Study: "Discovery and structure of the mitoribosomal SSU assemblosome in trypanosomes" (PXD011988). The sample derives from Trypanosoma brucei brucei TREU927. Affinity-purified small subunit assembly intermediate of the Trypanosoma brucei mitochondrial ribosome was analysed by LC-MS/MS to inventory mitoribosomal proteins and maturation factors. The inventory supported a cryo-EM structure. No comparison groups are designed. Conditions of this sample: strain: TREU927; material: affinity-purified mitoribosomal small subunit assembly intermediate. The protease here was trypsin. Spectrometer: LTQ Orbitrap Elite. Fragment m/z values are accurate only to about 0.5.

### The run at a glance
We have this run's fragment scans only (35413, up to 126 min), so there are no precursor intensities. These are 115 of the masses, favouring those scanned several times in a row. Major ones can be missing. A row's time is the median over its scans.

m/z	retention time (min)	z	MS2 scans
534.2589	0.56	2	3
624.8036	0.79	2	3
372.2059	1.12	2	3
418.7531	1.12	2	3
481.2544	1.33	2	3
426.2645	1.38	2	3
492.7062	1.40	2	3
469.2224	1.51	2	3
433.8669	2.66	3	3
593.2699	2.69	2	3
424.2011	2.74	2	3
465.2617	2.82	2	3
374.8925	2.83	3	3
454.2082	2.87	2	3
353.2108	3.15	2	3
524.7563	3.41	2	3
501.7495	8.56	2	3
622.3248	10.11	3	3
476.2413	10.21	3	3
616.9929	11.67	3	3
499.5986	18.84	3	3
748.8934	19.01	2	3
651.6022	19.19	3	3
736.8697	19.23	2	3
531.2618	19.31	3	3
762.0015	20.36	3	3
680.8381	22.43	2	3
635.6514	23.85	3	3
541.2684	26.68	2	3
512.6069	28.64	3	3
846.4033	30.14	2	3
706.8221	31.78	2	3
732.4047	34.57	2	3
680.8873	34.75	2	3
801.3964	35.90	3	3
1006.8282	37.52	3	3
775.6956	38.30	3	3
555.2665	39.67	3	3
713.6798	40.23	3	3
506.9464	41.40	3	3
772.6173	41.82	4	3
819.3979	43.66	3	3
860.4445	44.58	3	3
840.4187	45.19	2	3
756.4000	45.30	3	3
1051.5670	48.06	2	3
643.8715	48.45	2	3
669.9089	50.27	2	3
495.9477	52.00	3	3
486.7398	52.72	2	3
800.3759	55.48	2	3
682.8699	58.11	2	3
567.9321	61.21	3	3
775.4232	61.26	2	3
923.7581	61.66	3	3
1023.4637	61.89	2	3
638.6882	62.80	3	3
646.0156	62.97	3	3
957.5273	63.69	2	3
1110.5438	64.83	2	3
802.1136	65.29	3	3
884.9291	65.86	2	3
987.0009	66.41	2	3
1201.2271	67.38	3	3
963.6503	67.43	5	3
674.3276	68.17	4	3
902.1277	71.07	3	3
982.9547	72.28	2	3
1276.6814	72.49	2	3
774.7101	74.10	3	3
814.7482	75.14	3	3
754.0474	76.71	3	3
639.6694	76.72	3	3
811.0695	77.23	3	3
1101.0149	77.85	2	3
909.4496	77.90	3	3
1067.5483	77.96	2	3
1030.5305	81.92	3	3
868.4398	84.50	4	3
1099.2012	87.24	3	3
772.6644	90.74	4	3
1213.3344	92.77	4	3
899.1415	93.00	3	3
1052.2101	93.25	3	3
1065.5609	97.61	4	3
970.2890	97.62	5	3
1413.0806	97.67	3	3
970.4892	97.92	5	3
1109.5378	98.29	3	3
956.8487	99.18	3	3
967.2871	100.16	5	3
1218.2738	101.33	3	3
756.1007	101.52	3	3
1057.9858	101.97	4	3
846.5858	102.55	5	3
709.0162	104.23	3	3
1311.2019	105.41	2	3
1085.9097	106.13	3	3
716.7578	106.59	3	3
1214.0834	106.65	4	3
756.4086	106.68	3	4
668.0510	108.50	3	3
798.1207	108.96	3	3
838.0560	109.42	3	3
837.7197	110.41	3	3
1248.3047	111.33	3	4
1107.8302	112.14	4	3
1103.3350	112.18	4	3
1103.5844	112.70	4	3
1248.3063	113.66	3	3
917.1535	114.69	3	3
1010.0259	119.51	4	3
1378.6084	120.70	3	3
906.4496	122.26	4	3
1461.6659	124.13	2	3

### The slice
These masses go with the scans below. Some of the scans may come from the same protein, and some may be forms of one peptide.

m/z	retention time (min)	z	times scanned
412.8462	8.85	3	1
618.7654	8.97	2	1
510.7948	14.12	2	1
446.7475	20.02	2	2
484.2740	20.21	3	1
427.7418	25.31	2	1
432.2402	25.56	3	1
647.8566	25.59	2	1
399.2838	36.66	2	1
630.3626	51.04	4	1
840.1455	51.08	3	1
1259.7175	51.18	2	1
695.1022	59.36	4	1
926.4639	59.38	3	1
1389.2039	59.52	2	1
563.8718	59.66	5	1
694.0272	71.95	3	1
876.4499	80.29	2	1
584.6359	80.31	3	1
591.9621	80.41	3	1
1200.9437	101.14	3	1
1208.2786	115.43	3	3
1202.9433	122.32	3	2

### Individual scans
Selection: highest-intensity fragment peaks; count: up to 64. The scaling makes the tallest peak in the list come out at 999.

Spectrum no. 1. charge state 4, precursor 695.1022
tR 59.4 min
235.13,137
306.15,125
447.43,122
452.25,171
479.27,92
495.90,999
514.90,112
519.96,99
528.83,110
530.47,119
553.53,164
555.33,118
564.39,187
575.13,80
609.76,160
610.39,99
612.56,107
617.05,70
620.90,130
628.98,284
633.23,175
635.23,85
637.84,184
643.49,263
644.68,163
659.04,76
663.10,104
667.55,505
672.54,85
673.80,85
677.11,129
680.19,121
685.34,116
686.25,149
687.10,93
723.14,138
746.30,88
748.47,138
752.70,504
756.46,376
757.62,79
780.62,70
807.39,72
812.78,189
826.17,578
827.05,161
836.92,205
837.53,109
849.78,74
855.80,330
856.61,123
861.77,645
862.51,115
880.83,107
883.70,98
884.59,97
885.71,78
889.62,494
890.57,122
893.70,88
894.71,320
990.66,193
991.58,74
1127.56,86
Annotated peaks: y(7)++ (447.43) | b(10)++ (479.27) | y(8)++ (495.90) | b(11)++ (528.83) | y(4) (530.47) | y(9)++ (553.53) | b(12)++ (564.39) | b(13)-H2O++ (628.98) | b(13)++ (637.84) | y(5) (643.49) | y(11)++ (667.55) | b(15)++ (723.14) | y(13)++ (752.70) | y(6) (756.46) | y(6) isotope (757.62) | b(16)++ (780.62) | y(14)++ (826.17) | b(17)++ (836.92) | y(15)++ (861.77) | y(7) (893.70) | b(18)++ (894.71) | y(8) (990.66) | y(8) isotope (991.58) | b(12) (1127.56)
Best hit: ATHTSEGASDVAFIGDLDPHLLQNLR - 90%

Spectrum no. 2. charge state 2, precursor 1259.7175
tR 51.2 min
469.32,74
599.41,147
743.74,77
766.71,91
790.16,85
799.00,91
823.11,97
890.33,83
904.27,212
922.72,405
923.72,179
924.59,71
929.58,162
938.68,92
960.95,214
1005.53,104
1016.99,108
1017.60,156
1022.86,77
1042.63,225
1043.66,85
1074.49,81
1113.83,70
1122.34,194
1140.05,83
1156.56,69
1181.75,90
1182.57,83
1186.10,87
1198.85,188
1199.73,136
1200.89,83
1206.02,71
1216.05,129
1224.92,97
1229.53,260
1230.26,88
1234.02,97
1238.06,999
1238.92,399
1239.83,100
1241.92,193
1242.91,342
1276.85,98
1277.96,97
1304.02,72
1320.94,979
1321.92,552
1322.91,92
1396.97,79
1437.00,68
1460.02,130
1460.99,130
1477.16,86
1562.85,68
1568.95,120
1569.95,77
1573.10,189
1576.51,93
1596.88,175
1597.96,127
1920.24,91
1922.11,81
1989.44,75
Annotated peaks: y(4)-NH3 (469.32) | y(5) (599.41) | b(7) (766.71) | b(14)++ (799.00) | b(16)++ (904.27) | y(8) (922.72) | y(8) isotope (923.72) | b(8) (929.58) | y(17)++ (1005.53) | b(9) (1042.63) | b(9) isotope (1043.66) | y(19)++ (1122.34) | b(10)-NH3 (1181.75) | b(10)-NH3 isotope (1182.57) | b(10) (1198.85) | b(10) isotope (1199.73) | y(11)-H2O (1206.02) | y(12)-NH3 (1304.02) | y(12) (1320.94) | y(12) isotope (1321.92) | b(12) (1396.97) | y(13)-NH3 (1460.02) | y(13)-NH3 isotope (1460.99) | y(13) (1477.16) | a(14) (1568.95) | y(14)-NH3 (1573.10) | b(14) (1596.88) | b(14) isotope (1597.96) | b(17) (1920.24)
Best hit: FGAPHQQYLRPTTVPLILPTLR - 99%

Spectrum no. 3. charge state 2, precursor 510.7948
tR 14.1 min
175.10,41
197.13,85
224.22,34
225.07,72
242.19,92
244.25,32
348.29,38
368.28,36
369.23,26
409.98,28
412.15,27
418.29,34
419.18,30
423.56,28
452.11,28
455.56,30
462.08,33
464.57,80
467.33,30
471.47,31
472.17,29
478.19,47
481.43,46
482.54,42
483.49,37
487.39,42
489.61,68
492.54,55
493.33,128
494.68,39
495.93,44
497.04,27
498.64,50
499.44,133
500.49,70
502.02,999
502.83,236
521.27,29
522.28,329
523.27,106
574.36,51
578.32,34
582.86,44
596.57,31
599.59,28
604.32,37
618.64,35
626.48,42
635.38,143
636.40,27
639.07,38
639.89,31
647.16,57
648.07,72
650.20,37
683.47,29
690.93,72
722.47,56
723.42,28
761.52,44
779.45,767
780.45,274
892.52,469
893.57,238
Annotated peaks: y(1) (175.10) | b(2)-H2O (224.22) | b(2) (242.19) | b(4)-H2O (368.28) | b(5)-H2O (481.43) | b(5) (499.44) | precursor-H2O++ (502.02) | y(4) (522.28) | y(4) isotope (523.27) | b(6)-H2O (578.32) | y(5) (635.38) | y(5) isotope (636.40) | b(7) (683.47) | y(6) (722.47) | y(6) isotope (723.42) | y(7)-H2O (761.52) | y(7) (779.45) | y(7) isotope (780.45) | y(8) (892.52) | y(8) isotope (893.57)
Best hit: KLGSLPSYR - 99%

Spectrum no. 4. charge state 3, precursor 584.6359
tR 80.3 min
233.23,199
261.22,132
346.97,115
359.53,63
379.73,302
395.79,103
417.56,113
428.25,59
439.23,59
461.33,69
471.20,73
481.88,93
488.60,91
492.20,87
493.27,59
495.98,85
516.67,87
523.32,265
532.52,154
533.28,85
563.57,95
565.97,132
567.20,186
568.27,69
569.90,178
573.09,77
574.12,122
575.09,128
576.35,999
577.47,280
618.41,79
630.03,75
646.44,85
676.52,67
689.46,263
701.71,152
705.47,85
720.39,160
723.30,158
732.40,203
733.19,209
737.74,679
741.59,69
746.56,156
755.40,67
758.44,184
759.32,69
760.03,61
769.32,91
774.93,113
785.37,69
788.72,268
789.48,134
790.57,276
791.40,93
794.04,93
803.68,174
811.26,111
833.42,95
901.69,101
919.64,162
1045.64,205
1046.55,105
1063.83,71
Annotated peaks: a(2) (233.23) | b(2) (261.22) | y(7)++ (395.79) | b(7)++ (417.56) | y(4) (461.33) | b(8)++ (481.88) | b(9)-H2O++ (523.32) | b(9)++ (532.52) | y(5) (576.35) | y(5) isotope (577.47) | b(11)++ (646.44) | y(6) (689.46) | b(6) (720.39) | b(13)-H2O++ or y(13)-H2O++ (737.74) | y(13)++ (746.56) | y(7) (790.57) | y(7) isotope (791.40) | b(14)++ (803.68) | b(7) (833.42) | y(8) (919.64)
Best hit: FLADC(+57.02)ILETIDSNIK - 99%

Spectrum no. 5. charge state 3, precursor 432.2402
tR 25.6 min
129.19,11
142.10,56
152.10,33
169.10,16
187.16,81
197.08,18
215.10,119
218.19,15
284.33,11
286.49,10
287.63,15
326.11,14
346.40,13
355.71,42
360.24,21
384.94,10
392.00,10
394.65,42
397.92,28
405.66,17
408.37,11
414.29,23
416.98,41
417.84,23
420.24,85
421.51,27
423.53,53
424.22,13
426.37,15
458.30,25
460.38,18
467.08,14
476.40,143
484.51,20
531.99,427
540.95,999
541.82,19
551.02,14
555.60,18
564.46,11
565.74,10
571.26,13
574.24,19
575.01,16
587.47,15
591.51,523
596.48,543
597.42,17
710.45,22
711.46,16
Annotated peaks: a(2) (187.16) | b(2) (215.10) | y(6)++ (355.71) | y(10)+++ (394.65) | y(8)++ (476.40) | y(9)-H2O++ (531.99) | y(9)++ (540.95) | y(10)++ (591.51) | y(6) (710.45)
Best hit: LTELKPSMFTK - 99%

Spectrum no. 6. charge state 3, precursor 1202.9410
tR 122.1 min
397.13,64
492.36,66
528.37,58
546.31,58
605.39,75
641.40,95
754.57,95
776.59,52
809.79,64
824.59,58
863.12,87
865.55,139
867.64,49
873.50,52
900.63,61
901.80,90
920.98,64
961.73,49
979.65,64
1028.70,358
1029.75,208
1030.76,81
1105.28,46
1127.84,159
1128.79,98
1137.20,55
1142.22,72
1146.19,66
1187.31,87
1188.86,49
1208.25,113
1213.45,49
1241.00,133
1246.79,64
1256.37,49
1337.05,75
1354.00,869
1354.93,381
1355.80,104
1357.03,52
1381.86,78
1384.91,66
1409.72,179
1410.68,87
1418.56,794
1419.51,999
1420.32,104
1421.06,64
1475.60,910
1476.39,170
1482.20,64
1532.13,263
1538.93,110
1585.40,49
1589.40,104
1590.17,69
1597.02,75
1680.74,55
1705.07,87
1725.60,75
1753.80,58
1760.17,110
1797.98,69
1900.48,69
Annotated peaks: -
Best hit: none found

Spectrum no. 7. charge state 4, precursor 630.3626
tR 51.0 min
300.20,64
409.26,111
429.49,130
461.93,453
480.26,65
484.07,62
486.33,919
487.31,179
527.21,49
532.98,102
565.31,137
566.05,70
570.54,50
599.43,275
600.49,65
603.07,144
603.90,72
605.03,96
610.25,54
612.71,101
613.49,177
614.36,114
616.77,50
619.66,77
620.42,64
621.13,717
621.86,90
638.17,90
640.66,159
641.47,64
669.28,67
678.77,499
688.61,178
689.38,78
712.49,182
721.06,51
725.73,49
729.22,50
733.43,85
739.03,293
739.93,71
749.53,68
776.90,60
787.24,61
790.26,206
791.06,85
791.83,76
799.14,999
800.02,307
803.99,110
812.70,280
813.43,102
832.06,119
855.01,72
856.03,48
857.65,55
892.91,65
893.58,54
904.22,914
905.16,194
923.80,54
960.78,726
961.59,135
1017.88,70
The same neutral mass as scan 2, at another charge and at about the same time. Recurring here: that scan's b(14)++, b(16)++ and y(5).
Annotated peaks: y(8)++ (461.93) | y(4) (486.33) | y(4) isotope (487.31) | y(5) (599.43) | y(5) isotope (600.49) | y(11)++ (612.71) | b(6) (638.17) | b(18)+++ (678.77) | y(6) (712.49) | y(13)++ (739.03) | b(14)++ (799.14) | b(16)++ (904.22) | b(17)++ (960.78)
Best hit: FGAPHQQYLRPTTVPLILPTLR - 90%

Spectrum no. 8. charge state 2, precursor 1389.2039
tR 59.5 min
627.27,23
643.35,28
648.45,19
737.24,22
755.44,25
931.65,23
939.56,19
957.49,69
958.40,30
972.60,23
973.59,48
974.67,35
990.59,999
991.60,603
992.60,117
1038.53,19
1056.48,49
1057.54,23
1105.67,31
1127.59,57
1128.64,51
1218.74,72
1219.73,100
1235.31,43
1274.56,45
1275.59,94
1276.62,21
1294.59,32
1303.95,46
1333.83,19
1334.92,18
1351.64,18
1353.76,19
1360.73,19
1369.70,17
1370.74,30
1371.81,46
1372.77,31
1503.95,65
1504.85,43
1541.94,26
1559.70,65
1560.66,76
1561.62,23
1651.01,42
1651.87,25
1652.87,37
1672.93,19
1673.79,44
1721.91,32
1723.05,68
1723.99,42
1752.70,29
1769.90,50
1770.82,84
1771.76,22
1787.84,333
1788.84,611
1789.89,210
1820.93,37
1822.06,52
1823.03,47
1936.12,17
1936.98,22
Same neutral mass as scan 1, in a different charge state and at about the same time. Recurring here: scan 1's b(12), y(5) and y(8).
Annotated peaks: b(6) (627.27) | y(5) (643.35) | b(8) (755.44) | b(10) (957.49) | b(10) isotope (958.40) | y(8)-H2O (972.60) | y(8)-NH3 (973.59) | y(8)-NH3 isotope (974.67) | y(8) (990.59) | y(8) isotope (991.60) | b(11)-H2O (1038.53) | b(11) (1056.48) | b(11) isotope (1057.54) | y(9) (1105.67) | b(12) (1127.59) | b(12) isotope (1128.64) | y(10) (1218.74) | b(13) (1274.56) | y(11) (1333.83) | y(11) isotope (1334.92) | b(14)-H2O (1369.70) | y(13) (1503.95) | y(13) isotope (1504.85) | b(16) (1559.70) | b(16) isotope (1560.66) | y(14) (1651.01) | y(14) isotope (1651.87) | y(15) (1721.91) | b(18)-H2O (1769.90) | b(18)-NH3 (1770.82) | b(18)-NH3 isotope (1771.76) | b(18) (1787.84)
Best hit: ATHTSEGASDVAFIGDLDPHLLQNLR - 90%

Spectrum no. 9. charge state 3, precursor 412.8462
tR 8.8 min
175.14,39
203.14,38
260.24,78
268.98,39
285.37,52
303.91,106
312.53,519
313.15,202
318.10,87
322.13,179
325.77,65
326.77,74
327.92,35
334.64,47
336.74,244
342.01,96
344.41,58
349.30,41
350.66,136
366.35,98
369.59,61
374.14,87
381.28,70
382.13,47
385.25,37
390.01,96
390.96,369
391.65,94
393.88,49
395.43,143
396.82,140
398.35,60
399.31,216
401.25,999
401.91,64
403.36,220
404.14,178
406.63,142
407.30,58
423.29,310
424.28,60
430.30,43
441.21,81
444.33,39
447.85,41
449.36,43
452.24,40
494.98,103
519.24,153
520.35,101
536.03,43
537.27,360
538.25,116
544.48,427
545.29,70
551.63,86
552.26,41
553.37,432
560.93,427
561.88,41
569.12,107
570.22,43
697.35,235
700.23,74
Annotated peaks: y(1) (175.14) | y(2) (322.13) | y(5)++ (334.64) | b(6)++ (350.66) | y(3) (423.29) | y(3) isotope (424.28) | b(4) (441.21) | y(4)-H2O (519.24) | y(4) (537.27) | y(4) isotope (538.25) | y(9)++ (553.37) | b(5) (569.12) | b(5) isotope (570.22) | b(6) (700.23)
Best hit: MGHDQMNTFR - 99%

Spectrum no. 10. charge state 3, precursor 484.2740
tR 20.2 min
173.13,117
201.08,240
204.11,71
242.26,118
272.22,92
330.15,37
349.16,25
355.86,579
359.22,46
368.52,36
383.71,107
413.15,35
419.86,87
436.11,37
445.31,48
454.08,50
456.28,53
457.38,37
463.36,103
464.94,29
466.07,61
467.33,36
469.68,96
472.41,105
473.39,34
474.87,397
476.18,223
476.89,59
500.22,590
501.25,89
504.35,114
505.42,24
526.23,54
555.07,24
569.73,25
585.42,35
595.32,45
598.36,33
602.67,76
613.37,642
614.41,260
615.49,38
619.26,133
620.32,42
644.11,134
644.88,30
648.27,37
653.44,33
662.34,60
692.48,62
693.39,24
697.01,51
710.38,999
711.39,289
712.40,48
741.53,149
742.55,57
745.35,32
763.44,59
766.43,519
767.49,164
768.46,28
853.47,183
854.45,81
Compared with scan 5, this peptide measures about 156.10 Da heavier. Shared peaks include that scan's y(6), y(6)++ and y(8)++.
Annotated peaks: a(2) (242.26) | y(6)++ (355.86) | y(7)++ or b(7)++ (419.86) | b(8)++ (463.36) | y(8)++ (476.18) | b(4) (500.22) | b(4) isotope (501.25) | y(4) (526.23) | y(5) or b(5) (613.37) | b(11)-H2O++ (644.11) | y(6) (710.38) | y(6) isotope (711.39) | b(6) (741.53) | b(6) isotope (742.55)
Best hit: RLTELKPSMFTK - 99%

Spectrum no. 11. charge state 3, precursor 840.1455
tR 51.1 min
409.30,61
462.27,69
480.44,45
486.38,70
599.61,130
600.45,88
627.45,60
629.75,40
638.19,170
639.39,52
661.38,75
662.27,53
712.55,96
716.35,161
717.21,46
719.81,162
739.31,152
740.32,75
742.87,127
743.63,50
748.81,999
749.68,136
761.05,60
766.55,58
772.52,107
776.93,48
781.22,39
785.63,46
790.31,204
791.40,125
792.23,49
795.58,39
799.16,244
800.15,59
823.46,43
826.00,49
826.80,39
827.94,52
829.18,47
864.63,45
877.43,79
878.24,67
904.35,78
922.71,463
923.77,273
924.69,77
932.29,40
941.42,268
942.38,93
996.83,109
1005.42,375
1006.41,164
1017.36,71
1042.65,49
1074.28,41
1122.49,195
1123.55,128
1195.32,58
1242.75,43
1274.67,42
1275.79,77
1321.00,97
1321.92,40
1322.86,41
The same neutral mass as scan 2, at another charge and at about the same time. Recurring here: scan 2's b(7), b(9), b(14)++, y(5), y(8), y(12), y(17)++ and y(19)++.
Annotated peaks: y(4) (486.38) | y(5) (599.61) | b(6) (638.19) | b(6) isotope (639.39) | y(6) (712.55) | y(18)+++ (716.35) | y(13)++ (739.31) | y(19)+++ (748.81) | b(7) (766.55) | y(20)+++ (772.52) | y(14)++ (795.58) | b(14)++ (799.16) | y(8) (922.71) | y(8) isotope (923.77) | y(16)++ (941.42) | y(17)++ (1005.42) | b(18)++ (1017.36) | b(9) (1042.65) | y(19)++ (1122.49) | y(12) (1321.00) | y(12) isotope (1321.92)
Best hit: FGAPHQQYLRPTTVPLILPTLR - 99%

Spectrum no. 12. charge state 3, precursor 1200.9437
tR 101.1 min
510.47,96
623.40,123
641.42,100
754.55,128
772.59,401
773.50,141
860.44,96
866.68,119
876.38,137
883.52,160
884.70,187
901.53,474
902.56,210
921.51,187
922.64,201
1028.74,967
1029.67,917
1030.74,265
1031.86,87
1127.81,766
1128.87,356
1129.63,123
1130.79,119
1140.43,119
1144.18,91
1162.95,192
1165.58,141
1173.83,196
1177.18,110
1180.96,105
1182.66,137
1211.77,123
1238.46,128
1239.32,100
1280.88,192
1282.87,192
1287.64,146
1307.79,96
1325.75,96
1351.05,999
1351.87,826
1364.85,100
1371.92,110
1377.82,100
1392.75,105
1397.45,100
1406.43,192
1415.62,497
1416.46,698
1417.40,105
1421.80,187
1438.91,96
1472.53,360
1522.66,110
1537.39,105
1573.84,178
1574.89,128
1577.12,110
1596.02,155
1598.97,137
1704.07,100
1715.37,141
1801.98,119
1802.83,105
Annotated peaks: b(6)-H2O (641.42) | b(7)-H2O (754.55) | b(7) (772.59) | b(7) isotope (773.50) | b(8)-H2O (883.52) | b(8) (901.53) | b(8) isotope (902.56) | y(9) (1028.74) | y(10) (1127.81) | y(10) isotope (1128.87) | b(12)-H2O (1307.79) | b(12) (1325.75) | y(25)++ (1351.05) | y(26)-H2O++ (1406.43) | y(26)++ (1415.62) | y(29)-H2O++ (1577.12) | y(15) (1596.02) | b(30)++ (1598.97)
Best hit: TTDLDLIEPVIDFM(+15.99)ADSLGPTNVVPADVLQMVR - 90%

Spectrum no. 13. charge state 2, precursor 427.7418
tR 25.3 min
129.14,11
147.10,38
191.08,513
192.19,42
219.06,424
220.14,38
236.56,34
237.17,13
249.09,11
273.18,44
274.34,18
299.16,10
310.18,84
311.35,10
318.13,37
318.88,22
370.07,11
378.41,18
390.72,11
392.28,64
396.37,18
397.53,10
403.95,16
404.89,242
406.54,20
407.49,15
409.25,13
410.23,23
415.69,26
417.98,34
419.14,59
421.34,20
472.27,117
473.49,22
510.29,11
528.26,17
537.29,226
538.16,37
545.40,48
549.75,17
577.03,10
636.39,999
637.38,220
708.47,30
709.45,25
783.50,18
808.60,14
Annotated peaks: y(1) (147.10) | a(2) (191.08) | b(2) (219.06) | y(2) (310.18) | b(3) (318.13) | y(5)++ (318.88) | y(6)++ (392.28) | y(4) (537.29) | y(4) isotope (538.16) | b(5) (545.40) | y(5) (636.39) | y(5) isotope (637.38) | b(6) (708.47)
Best hit: AFVNLYK - 99%

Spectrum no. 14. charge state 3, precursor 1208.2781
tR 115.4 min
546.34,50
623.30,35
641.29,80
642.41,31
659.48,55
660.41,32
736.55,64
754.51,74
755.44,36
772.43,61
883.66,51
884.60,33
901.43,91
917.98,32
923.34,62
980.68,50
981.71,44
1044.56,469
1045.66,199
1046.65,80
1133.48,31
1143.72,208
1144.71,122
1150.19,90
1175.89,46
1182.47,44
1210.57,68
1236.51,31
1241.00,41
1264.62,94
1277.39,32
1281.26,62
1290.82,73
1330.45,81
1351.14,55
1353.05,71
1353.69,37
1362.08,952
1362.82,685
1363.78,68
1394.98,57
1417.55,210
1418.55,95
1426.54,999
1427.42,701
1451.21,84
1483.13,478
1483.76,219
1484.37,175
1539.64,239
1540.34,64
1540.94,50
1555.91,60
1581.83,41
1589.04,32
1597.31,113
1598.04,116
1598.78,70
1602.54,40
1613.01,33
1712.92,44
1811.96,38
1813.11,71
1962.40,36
Annotated peaks: b(5) (546.34) | b(6)-H2O (641.29) | b(6)-H2O isotope (642.41) | b(6) (659.48) | b(7)-H2O (754.51) | b(7)-H2O isotope (755.44) | b(7) (772.43) | b(8) (901.43) | y(9) (1044.56) | y(9) isotope (1045.66) | y(10) (1143.72) | y(10) isotope (1144.71) | b(11) (1210.57) | b(24)-H2O++ (1281.26) | y(25)++ (1362.08) | y(26)-H2O++ or y(26)-NH3++ (1417.55) | y(26)++ (1426.54) | y(27)++ (1483.13) | y(28)++ (1539.64)
Best hit: TTDLDLIEPVIDFMADSLGPTNVVPADVLQM(+15.99)VR with a sodium ion in place of a proton (+21.982 Da); the site is not settled - 40%

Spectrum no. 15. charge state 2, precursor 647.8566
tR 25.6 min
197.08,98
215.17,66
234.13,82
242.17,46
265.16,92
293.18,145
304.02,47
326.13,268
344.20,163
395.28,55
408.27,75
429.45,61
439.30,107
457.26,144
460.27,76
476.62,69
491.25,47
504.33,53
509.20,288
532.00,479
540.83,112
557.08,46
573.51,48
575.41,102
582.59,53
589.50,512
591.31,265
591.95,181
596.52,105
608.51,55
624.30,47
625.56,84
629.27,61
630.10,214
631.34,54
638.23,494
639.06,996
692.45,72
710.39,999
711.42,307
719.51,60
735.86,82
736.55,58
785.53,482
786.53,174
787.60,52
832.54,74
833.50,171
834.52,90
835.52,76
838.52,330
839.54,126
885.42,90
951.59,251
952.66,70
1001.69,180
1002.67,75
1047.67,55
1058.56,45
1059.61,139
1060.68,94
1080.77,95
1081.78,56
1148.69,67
The same neutral mass as scan 5, in a different charge state and at about the same time. Recurring here: scan 5's b(2), y(6), y(9)++ and y(10)++.
Annotated peaks: b(2)-H2O (197.08) | b(2) (215.17) | b(5)++ (293.18) | b(3)-H2O (326.13) | b(3) (344.20) | y(3) (395.28) | a(4) (429.45) | b(4)-H2O (439.30) | b(4) (457.26) | y(4)-NH3 (509.20) | y(9)-H2O++ (532.00) | y(9)++ (540.83) | y(10)++ (591.31) | precursor-H2O++ (639.06) | y(6)-H2O (692.45) | y(6) (710.39) | y(6) isotope (711.42) | y(7) (838.52) | y(7) isotope (839.54) | y(8) (951.59) | y(8) isotope (952.66) | b(9) (1047.67) | y(9) (1080.77) | y(9) isotope (1081.78) | b(10) (1148.69)
Best hit: LTELKPSMFTK - 99%

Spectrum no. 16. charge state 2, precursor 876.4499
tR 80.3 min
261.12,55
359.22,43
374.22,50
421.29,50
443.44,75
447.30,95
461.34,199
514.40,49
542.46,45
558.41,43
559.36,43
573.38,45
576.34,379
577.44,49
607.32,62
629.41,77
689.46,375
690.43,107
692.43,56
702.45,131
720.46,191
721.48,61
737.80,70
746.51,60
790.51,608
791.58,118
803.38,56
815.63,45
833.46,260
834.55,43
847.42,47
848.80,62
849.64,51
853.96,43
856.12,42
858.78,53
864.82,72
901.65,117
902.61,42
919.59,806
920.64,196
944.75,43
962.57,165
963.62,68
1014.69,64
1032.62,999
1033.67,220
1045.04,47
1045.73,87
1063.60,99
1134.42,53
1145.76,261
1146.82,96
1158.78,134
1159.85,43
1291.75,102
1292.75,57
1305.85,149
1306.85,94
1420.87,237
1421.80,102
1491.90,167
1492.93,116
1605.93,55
Same neutral mass as scan 4, at another charge and at about the same time. Recurring here: that scan's b(6), b(7), y(4), y(5), y(6), y(7), y(8) and y(13)++.
Annotated peaks: b(2) (261.12) | y(3) (374.22) | y(4)-H2O (443.44) | b(4) (447.30) | y(4) (461.34) | y(5)-H2O (558.41) | y(10)++ (573.38) | y(5) (576.34) | y(5) isotope (577.44) | b(5) (607.32) | y(6) (689.46) | y(6) isotope (690.43) | a(6) (692.43) | b(6)-H2O (702.45) | b(6) (720.46) | b(6) isotope (721.48) | y(13)++ (746.51) | y(7) (790.51) | y(7) isotope (791.58) | b(7)-H2O (815.63) | b(7) (833.46) | b(7) isotope (834.55) | y(8)-H2O (901.65) | y(8) (919.59) | y(8) isotope (920.64) | b(8) (962.57) | b(8) isotope (963.62) | y(9)-H2O (1014.69) | y(9) (1032.62) | y(9) isotope (1033.67) | b(9)-H2O (1045.73) | b(9) (1063.60) | y(10) (1145.76) | y(10) isotope (1146.82) | b(10)-H2O (1158.78) | b(10)-H2O isotope (1159.85) | b(11) (1291.75) | b(11) isotope (1292.75) | y(11) (1305.85) | y(11) isotope (1306.85) | y(12) (1420.87) | y(12) isotope (1421.80) | y(13) (1491.90) | y(13) isotope (1492.93) | b(14) (1605.93)
Best hit: FLADC(+57.02)ILETIDSNIK - 99%

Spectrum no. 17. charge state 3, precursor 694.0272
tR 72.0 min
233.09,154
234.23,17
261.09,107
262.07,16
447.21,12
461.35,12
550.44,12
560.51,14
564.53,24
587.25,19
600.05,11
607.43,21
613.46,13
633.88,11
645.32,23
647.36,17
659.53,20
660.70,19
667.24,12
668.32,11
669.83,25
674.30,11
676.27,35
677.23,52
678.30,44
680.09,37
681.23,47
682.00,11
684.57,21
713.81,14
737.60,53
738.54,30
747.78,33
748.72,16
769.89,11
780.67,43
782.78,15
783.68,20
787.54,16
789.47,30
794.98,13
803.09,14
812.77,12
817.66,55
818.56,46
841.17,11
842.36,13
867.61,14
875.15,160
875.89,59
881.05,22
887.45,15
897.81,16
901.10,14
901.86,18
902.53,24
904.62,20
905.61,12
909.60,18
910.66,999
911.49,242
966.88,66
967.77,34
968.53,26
Against scan 4, the neutral mass is about 328.17 Da heavier. Shared peaks include scan 4's b(2). Moved by the same mass, divided by the ion's charge: scan 4's y(4) to 789.47 (y(7) here), y(13)++ to 910.66 (y(16)++ here).
Annotated peaks: a(2) (233.09) | b(2) (261.09) | y(13)++ (737.60) | y(7) (789.47) | y(14)++ (817.66) | y(15)++ (875.15) | y(16)++ (910.66)
Best hit: FLADC(+57.02)ILETIDSNIKAEK - 99%

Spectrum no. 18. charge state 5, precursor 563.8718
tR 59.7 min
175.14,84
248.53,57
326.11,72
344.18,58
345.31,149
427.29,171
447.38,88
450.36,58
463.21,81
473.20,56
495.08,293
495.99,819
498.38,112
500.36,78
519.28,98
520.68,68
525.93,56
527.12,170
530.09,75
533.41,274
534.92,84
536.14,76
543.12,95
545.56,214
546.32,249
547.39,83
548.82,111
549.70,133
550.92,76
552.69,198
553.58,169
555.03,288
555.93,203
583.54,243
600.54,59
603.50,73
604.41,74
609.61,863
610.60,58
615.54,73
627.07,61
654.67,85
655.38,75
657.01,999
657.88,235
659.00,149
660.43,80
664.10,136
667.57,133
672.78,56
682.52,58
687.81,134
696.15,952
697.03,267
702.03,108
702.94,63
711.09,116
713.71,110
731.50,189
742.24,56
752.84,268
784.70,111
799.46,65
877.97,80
Annotated peaks: -
Best hit: no confident match

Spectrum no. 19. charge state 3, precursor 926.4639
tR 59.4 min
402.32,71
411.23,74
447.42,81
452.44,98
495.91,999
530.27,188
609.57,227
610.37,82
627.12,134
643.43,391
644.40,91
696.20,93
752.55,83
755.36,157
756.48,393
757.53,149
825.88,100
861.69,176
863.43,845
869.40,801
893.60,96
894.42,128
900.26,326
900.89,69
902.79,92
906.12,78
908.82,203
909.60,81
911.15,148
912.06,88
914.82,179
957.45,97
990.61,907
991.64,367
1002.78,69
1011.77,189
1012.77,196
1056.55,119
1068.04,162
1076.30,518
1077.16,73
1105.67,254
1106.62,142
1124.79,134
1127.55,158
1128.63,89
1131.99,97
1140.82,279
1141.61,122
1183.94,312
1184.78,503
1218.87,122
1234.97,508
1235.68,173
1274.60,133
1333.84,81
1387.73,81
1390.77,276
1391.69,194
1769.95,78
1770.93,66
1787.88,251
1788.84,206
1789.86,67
The same neutral mass as scan 1, in a different charge state and at about the same time. Shared peaks include that scan's y(6), y(7), y(7)++, y(8), y(8)++, y(13)++, y(14)++ and y(15)++.
Annotated peaks: y(3) (402.32) | b(4) (411.23) | y(7)++ (447.42) | y(8)++ (495.91) | y(4) (530.27) | y(5) (643.43) | y(5) isotope (644.40) | y(13)++ (752.55) | b(8) (755.36) | y(6) (756.48) | y(6) isotope (757.53) | y(14)++ (825.88) | y(15)++ (861.69) | y(24)+++ (869.40) | y(7) (893.60) | b(18)++ (894.42) | y(25)+++ or y(16)-NH3++ (902.79) | y(16)++ (911.15) | b(10) (957.45) | y(8) (990.61) | y(8) isotope (991.64) | b(20)++ (1011.77) | b(11) (1056.55) | b(21)++ (1068.04) | y(20)++ (1076.30) | y(9) (1105.67) | y(9) isotope (1106.62) | b(22)++ (1124.79) | b(12) (1127.55) | b(12) isotope (1128.63) | y(21)++ (1140.82) | y(22)++ (1183.94) | y(10) (1218.87) | y(23)++ (1234.97) | b(13) (1274.60) | y(11) (1333.84) | b(14) (1387.73) | y(12) (1390.77) | y(12) isotope (1391.69) | b(18)-H2O (1769.95) | b(18)-H2O isotope (1770.93) | b(18) (1787.88) | b(18) isotope (1788.84)
Best hit: ATHTSEGASDVAFIGDLDPHLLQNLR - 99%

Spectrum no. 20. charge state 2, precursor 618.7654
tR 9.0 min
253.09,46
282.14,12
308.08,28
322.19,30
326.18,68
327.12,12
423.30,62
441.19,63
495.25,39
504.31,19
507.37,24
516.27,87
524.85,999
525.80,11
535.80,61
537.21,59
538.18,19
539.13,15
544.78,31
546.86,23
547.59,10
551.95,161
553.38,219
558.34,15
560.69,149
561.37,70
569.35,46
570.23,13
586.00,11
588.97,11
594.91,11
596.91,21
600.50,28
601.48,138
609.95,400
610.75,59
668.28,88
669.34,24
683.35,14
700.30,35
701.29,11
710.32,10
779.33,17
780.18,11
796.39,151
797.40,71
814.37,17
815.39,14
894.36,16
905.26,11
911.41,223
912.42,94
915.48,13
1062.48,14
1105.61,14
Same neutral mass as scan 9, at another charge and at about the same time. Recurring here: scan 9's b(4), b(5), b(6), y(2), y(3), y(4) and y(9)++.
Annotated peaks: b(3)-H2O (308.08) | y(2) (322.19) | b(3) (326.18) | y(3) (423.30) | b(4) (441.19) | y(8)++ (524.85) | y(4) (537.21) | y(4) isotope (538.18) | y(9)++ (553.38) | b(5) (569.35) | b(5) isotope (570.23) | precursor-H2O++ (609.95) | y(5) (668.28) | y(5) isotope (669.34) | b(6) (700.30) | b(6) isotope (701.29) | y(6) (796.39) | y(7) (911.41) | y(7) isotope (912.42) | b(9) (1062.48)
Best hit: MGHDQMNTFR - 99%

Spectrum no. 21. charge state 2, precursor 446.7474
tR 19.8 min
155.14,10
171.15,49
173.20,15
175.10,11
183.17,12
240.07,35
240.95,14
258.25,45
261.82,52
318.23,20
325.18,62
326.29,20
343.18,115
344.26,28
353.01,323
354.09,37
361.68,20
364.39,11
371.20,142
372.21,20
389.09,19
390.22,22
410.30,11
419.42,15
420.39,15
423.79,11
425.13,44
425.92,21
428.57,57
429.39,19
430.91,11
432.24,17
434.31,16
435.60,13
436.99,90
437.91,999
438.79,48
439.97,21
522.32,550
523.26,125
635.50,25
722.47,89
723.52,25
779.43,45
Against scan 3, the neutral mass is about 128.09 Da lighter. Shared peaks include scan 3's y(4), y(5), y(6) and y(7). Shifted by that mass: scan 3's b(5) to 371.20 (b(4) here).
Annotated peaks: b(2) (171.15) | b(3)-H2O (240.07) | b(3) (258.25) | y(4)++ (261.82) | y(5)++ (318.23) | a(4) (343.18) | y(6)-H2O++ or b(4)-H2O (353.01) | b(4) (371.20) | b(4) isotope (372.21) | y(7)++ (390.22) | y(3) (425.13) | precursor-H2O++ (437.91) | y(4) (522.32) | y(4) isotope (523.26) | y(5) (635.50) | y(6) (722.47) | y(6) isotope (723.52) | y(7) (779.43)
Best hit: LGSLPSYR - 99%

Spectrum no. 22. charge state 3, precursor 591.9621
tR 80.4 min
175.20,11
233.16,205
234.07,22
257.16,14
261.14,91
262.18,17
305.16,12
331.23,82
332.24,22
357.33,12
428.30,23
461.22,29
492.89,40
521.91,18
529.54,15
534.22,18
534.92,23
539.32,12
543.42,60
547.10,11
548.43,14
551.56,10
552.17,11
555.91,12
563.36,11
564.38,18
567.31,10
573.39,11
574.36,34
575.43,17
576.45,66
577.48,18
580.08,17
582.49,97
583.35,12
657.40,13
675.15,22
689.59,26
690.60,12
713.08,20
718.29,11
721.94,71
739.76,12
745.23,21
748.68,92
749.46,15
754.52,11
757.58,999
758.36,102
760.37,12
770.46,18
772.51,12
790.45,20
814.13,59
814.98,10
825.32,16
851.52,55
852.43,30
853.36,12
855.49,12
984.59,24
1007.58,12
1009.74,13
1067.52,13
Annotated peaks: -
Best hit: no reliable match

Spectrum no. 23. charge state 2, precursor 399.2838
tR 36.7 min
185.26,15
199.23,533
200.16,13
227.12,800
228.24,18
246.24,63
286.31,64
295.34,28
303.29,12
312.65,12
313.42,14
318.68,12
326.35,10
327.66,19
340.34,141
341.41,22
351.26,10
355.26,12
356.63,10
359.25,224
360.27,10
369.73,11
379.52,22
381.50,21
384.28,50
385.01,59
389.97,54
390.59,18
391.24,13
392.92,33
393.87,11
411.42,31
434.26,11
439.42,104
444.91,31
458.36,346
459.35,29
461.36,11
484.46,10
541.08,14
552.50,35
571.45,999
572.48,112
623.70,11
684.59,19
Annotated peaks: a(2) (199.23) | b(2) (227.12) | y(2) (246.24) | y(5)++ (286.31) | b(3) (340.34) | y(3) (359.25) | y(3) isotope (360.27) | a(4) (411.42) | b(4) (439.42) | y(4) (458.36) | y(4) isotope (459.35) | b(5) (552.50) | y(5) (571.45) | y(5) isotope (572.48)
Best hit: LLLVLAR - 99%

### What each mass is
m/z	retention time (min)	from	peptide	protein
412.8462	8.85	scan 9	MGHDQMNTFR	Tb08.28A12.200
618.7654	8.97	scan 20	MGHDQMNTFR	Tb08.28A12.200
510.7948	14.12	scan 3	KLGSLPSYR	Tb08.28A12.200
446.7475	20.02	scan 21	LGSLPSYR	Tb08.28A12.200
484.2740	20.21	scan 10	RLTELKPSMFTK	Tb08.28A12.200
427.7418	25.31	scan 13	AFVNLYK	Tb08.28A12.200
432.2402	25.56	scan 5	LTELKPSMFTK	Tb08.28A12.200
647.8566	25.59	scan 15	LTELKPSMFTK	Tb08.28A12.200
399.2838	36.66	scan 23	LLLVLAR	Tb08.28A12.200
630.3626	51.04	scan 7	FGAPHQQYLRPTTVPLILPTLR	Tb08.28A12.200
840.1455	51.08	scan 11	FGAPHQQYLRPTTVPLILPTLR	Tb08.28A12.200
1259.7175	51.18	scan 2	FGAPHQQYLRPTTVPLILPTLR	Tb08.28A12.200
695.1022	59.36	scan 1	ATHTSEGASDVAFIGDLDPHLLQNLR	Tb08.28A12.200
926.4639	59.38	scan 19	ATHTSEGASDVAFIGDLDPHLLQNLR	Tb08.28A12.200
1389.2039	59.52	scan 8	ATHTSEGASDVAFIGDLDPHLLQNLR	Tb08.28A12.200
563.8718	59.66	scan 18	unassigned	-
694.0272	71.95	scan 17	FLADC(+57.02)ILETIDSNIKAEK	Tb08.28A12.200
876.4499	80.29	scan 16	FLADC(+57.02)ILETIDSNIK	Tb08.28A12.200
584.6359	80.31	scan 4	FLADC(+57.02)ILETIDSNIK	Tb08.28A12.200
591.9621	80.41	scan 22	unassigned	-
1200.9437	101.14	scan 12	TTDLDLIEPVIDFM(+15.99)ADSLGPTNVVPADVLQMVR	Tb08.28A12.200
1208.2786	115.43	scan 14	TTDLDLIEPVIDFMADSLGPTNVVPADVLQM(+15.99)VR plus a sodium ion in place of a proton (+21.982 Da), site not determined (only a guess)	Tb08.28A12.200, if the peptide is right
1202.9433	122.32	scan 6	unassigned	-

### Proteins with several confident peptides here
- Scans 1, 2, 3, 4, 5, 7, 8, 9, 10, 11, 12, 13, 15, 16, 17, 19, 20, 21 and 23: 12 peptides of Mitochondrial RNA binding complex 1 subunit (Tb08.28A12.200, Q57WL2). These scans cover residues 411-454, 506-531, 538-578 and 597-629 of its 934 residues. Scan 14 may belong here too.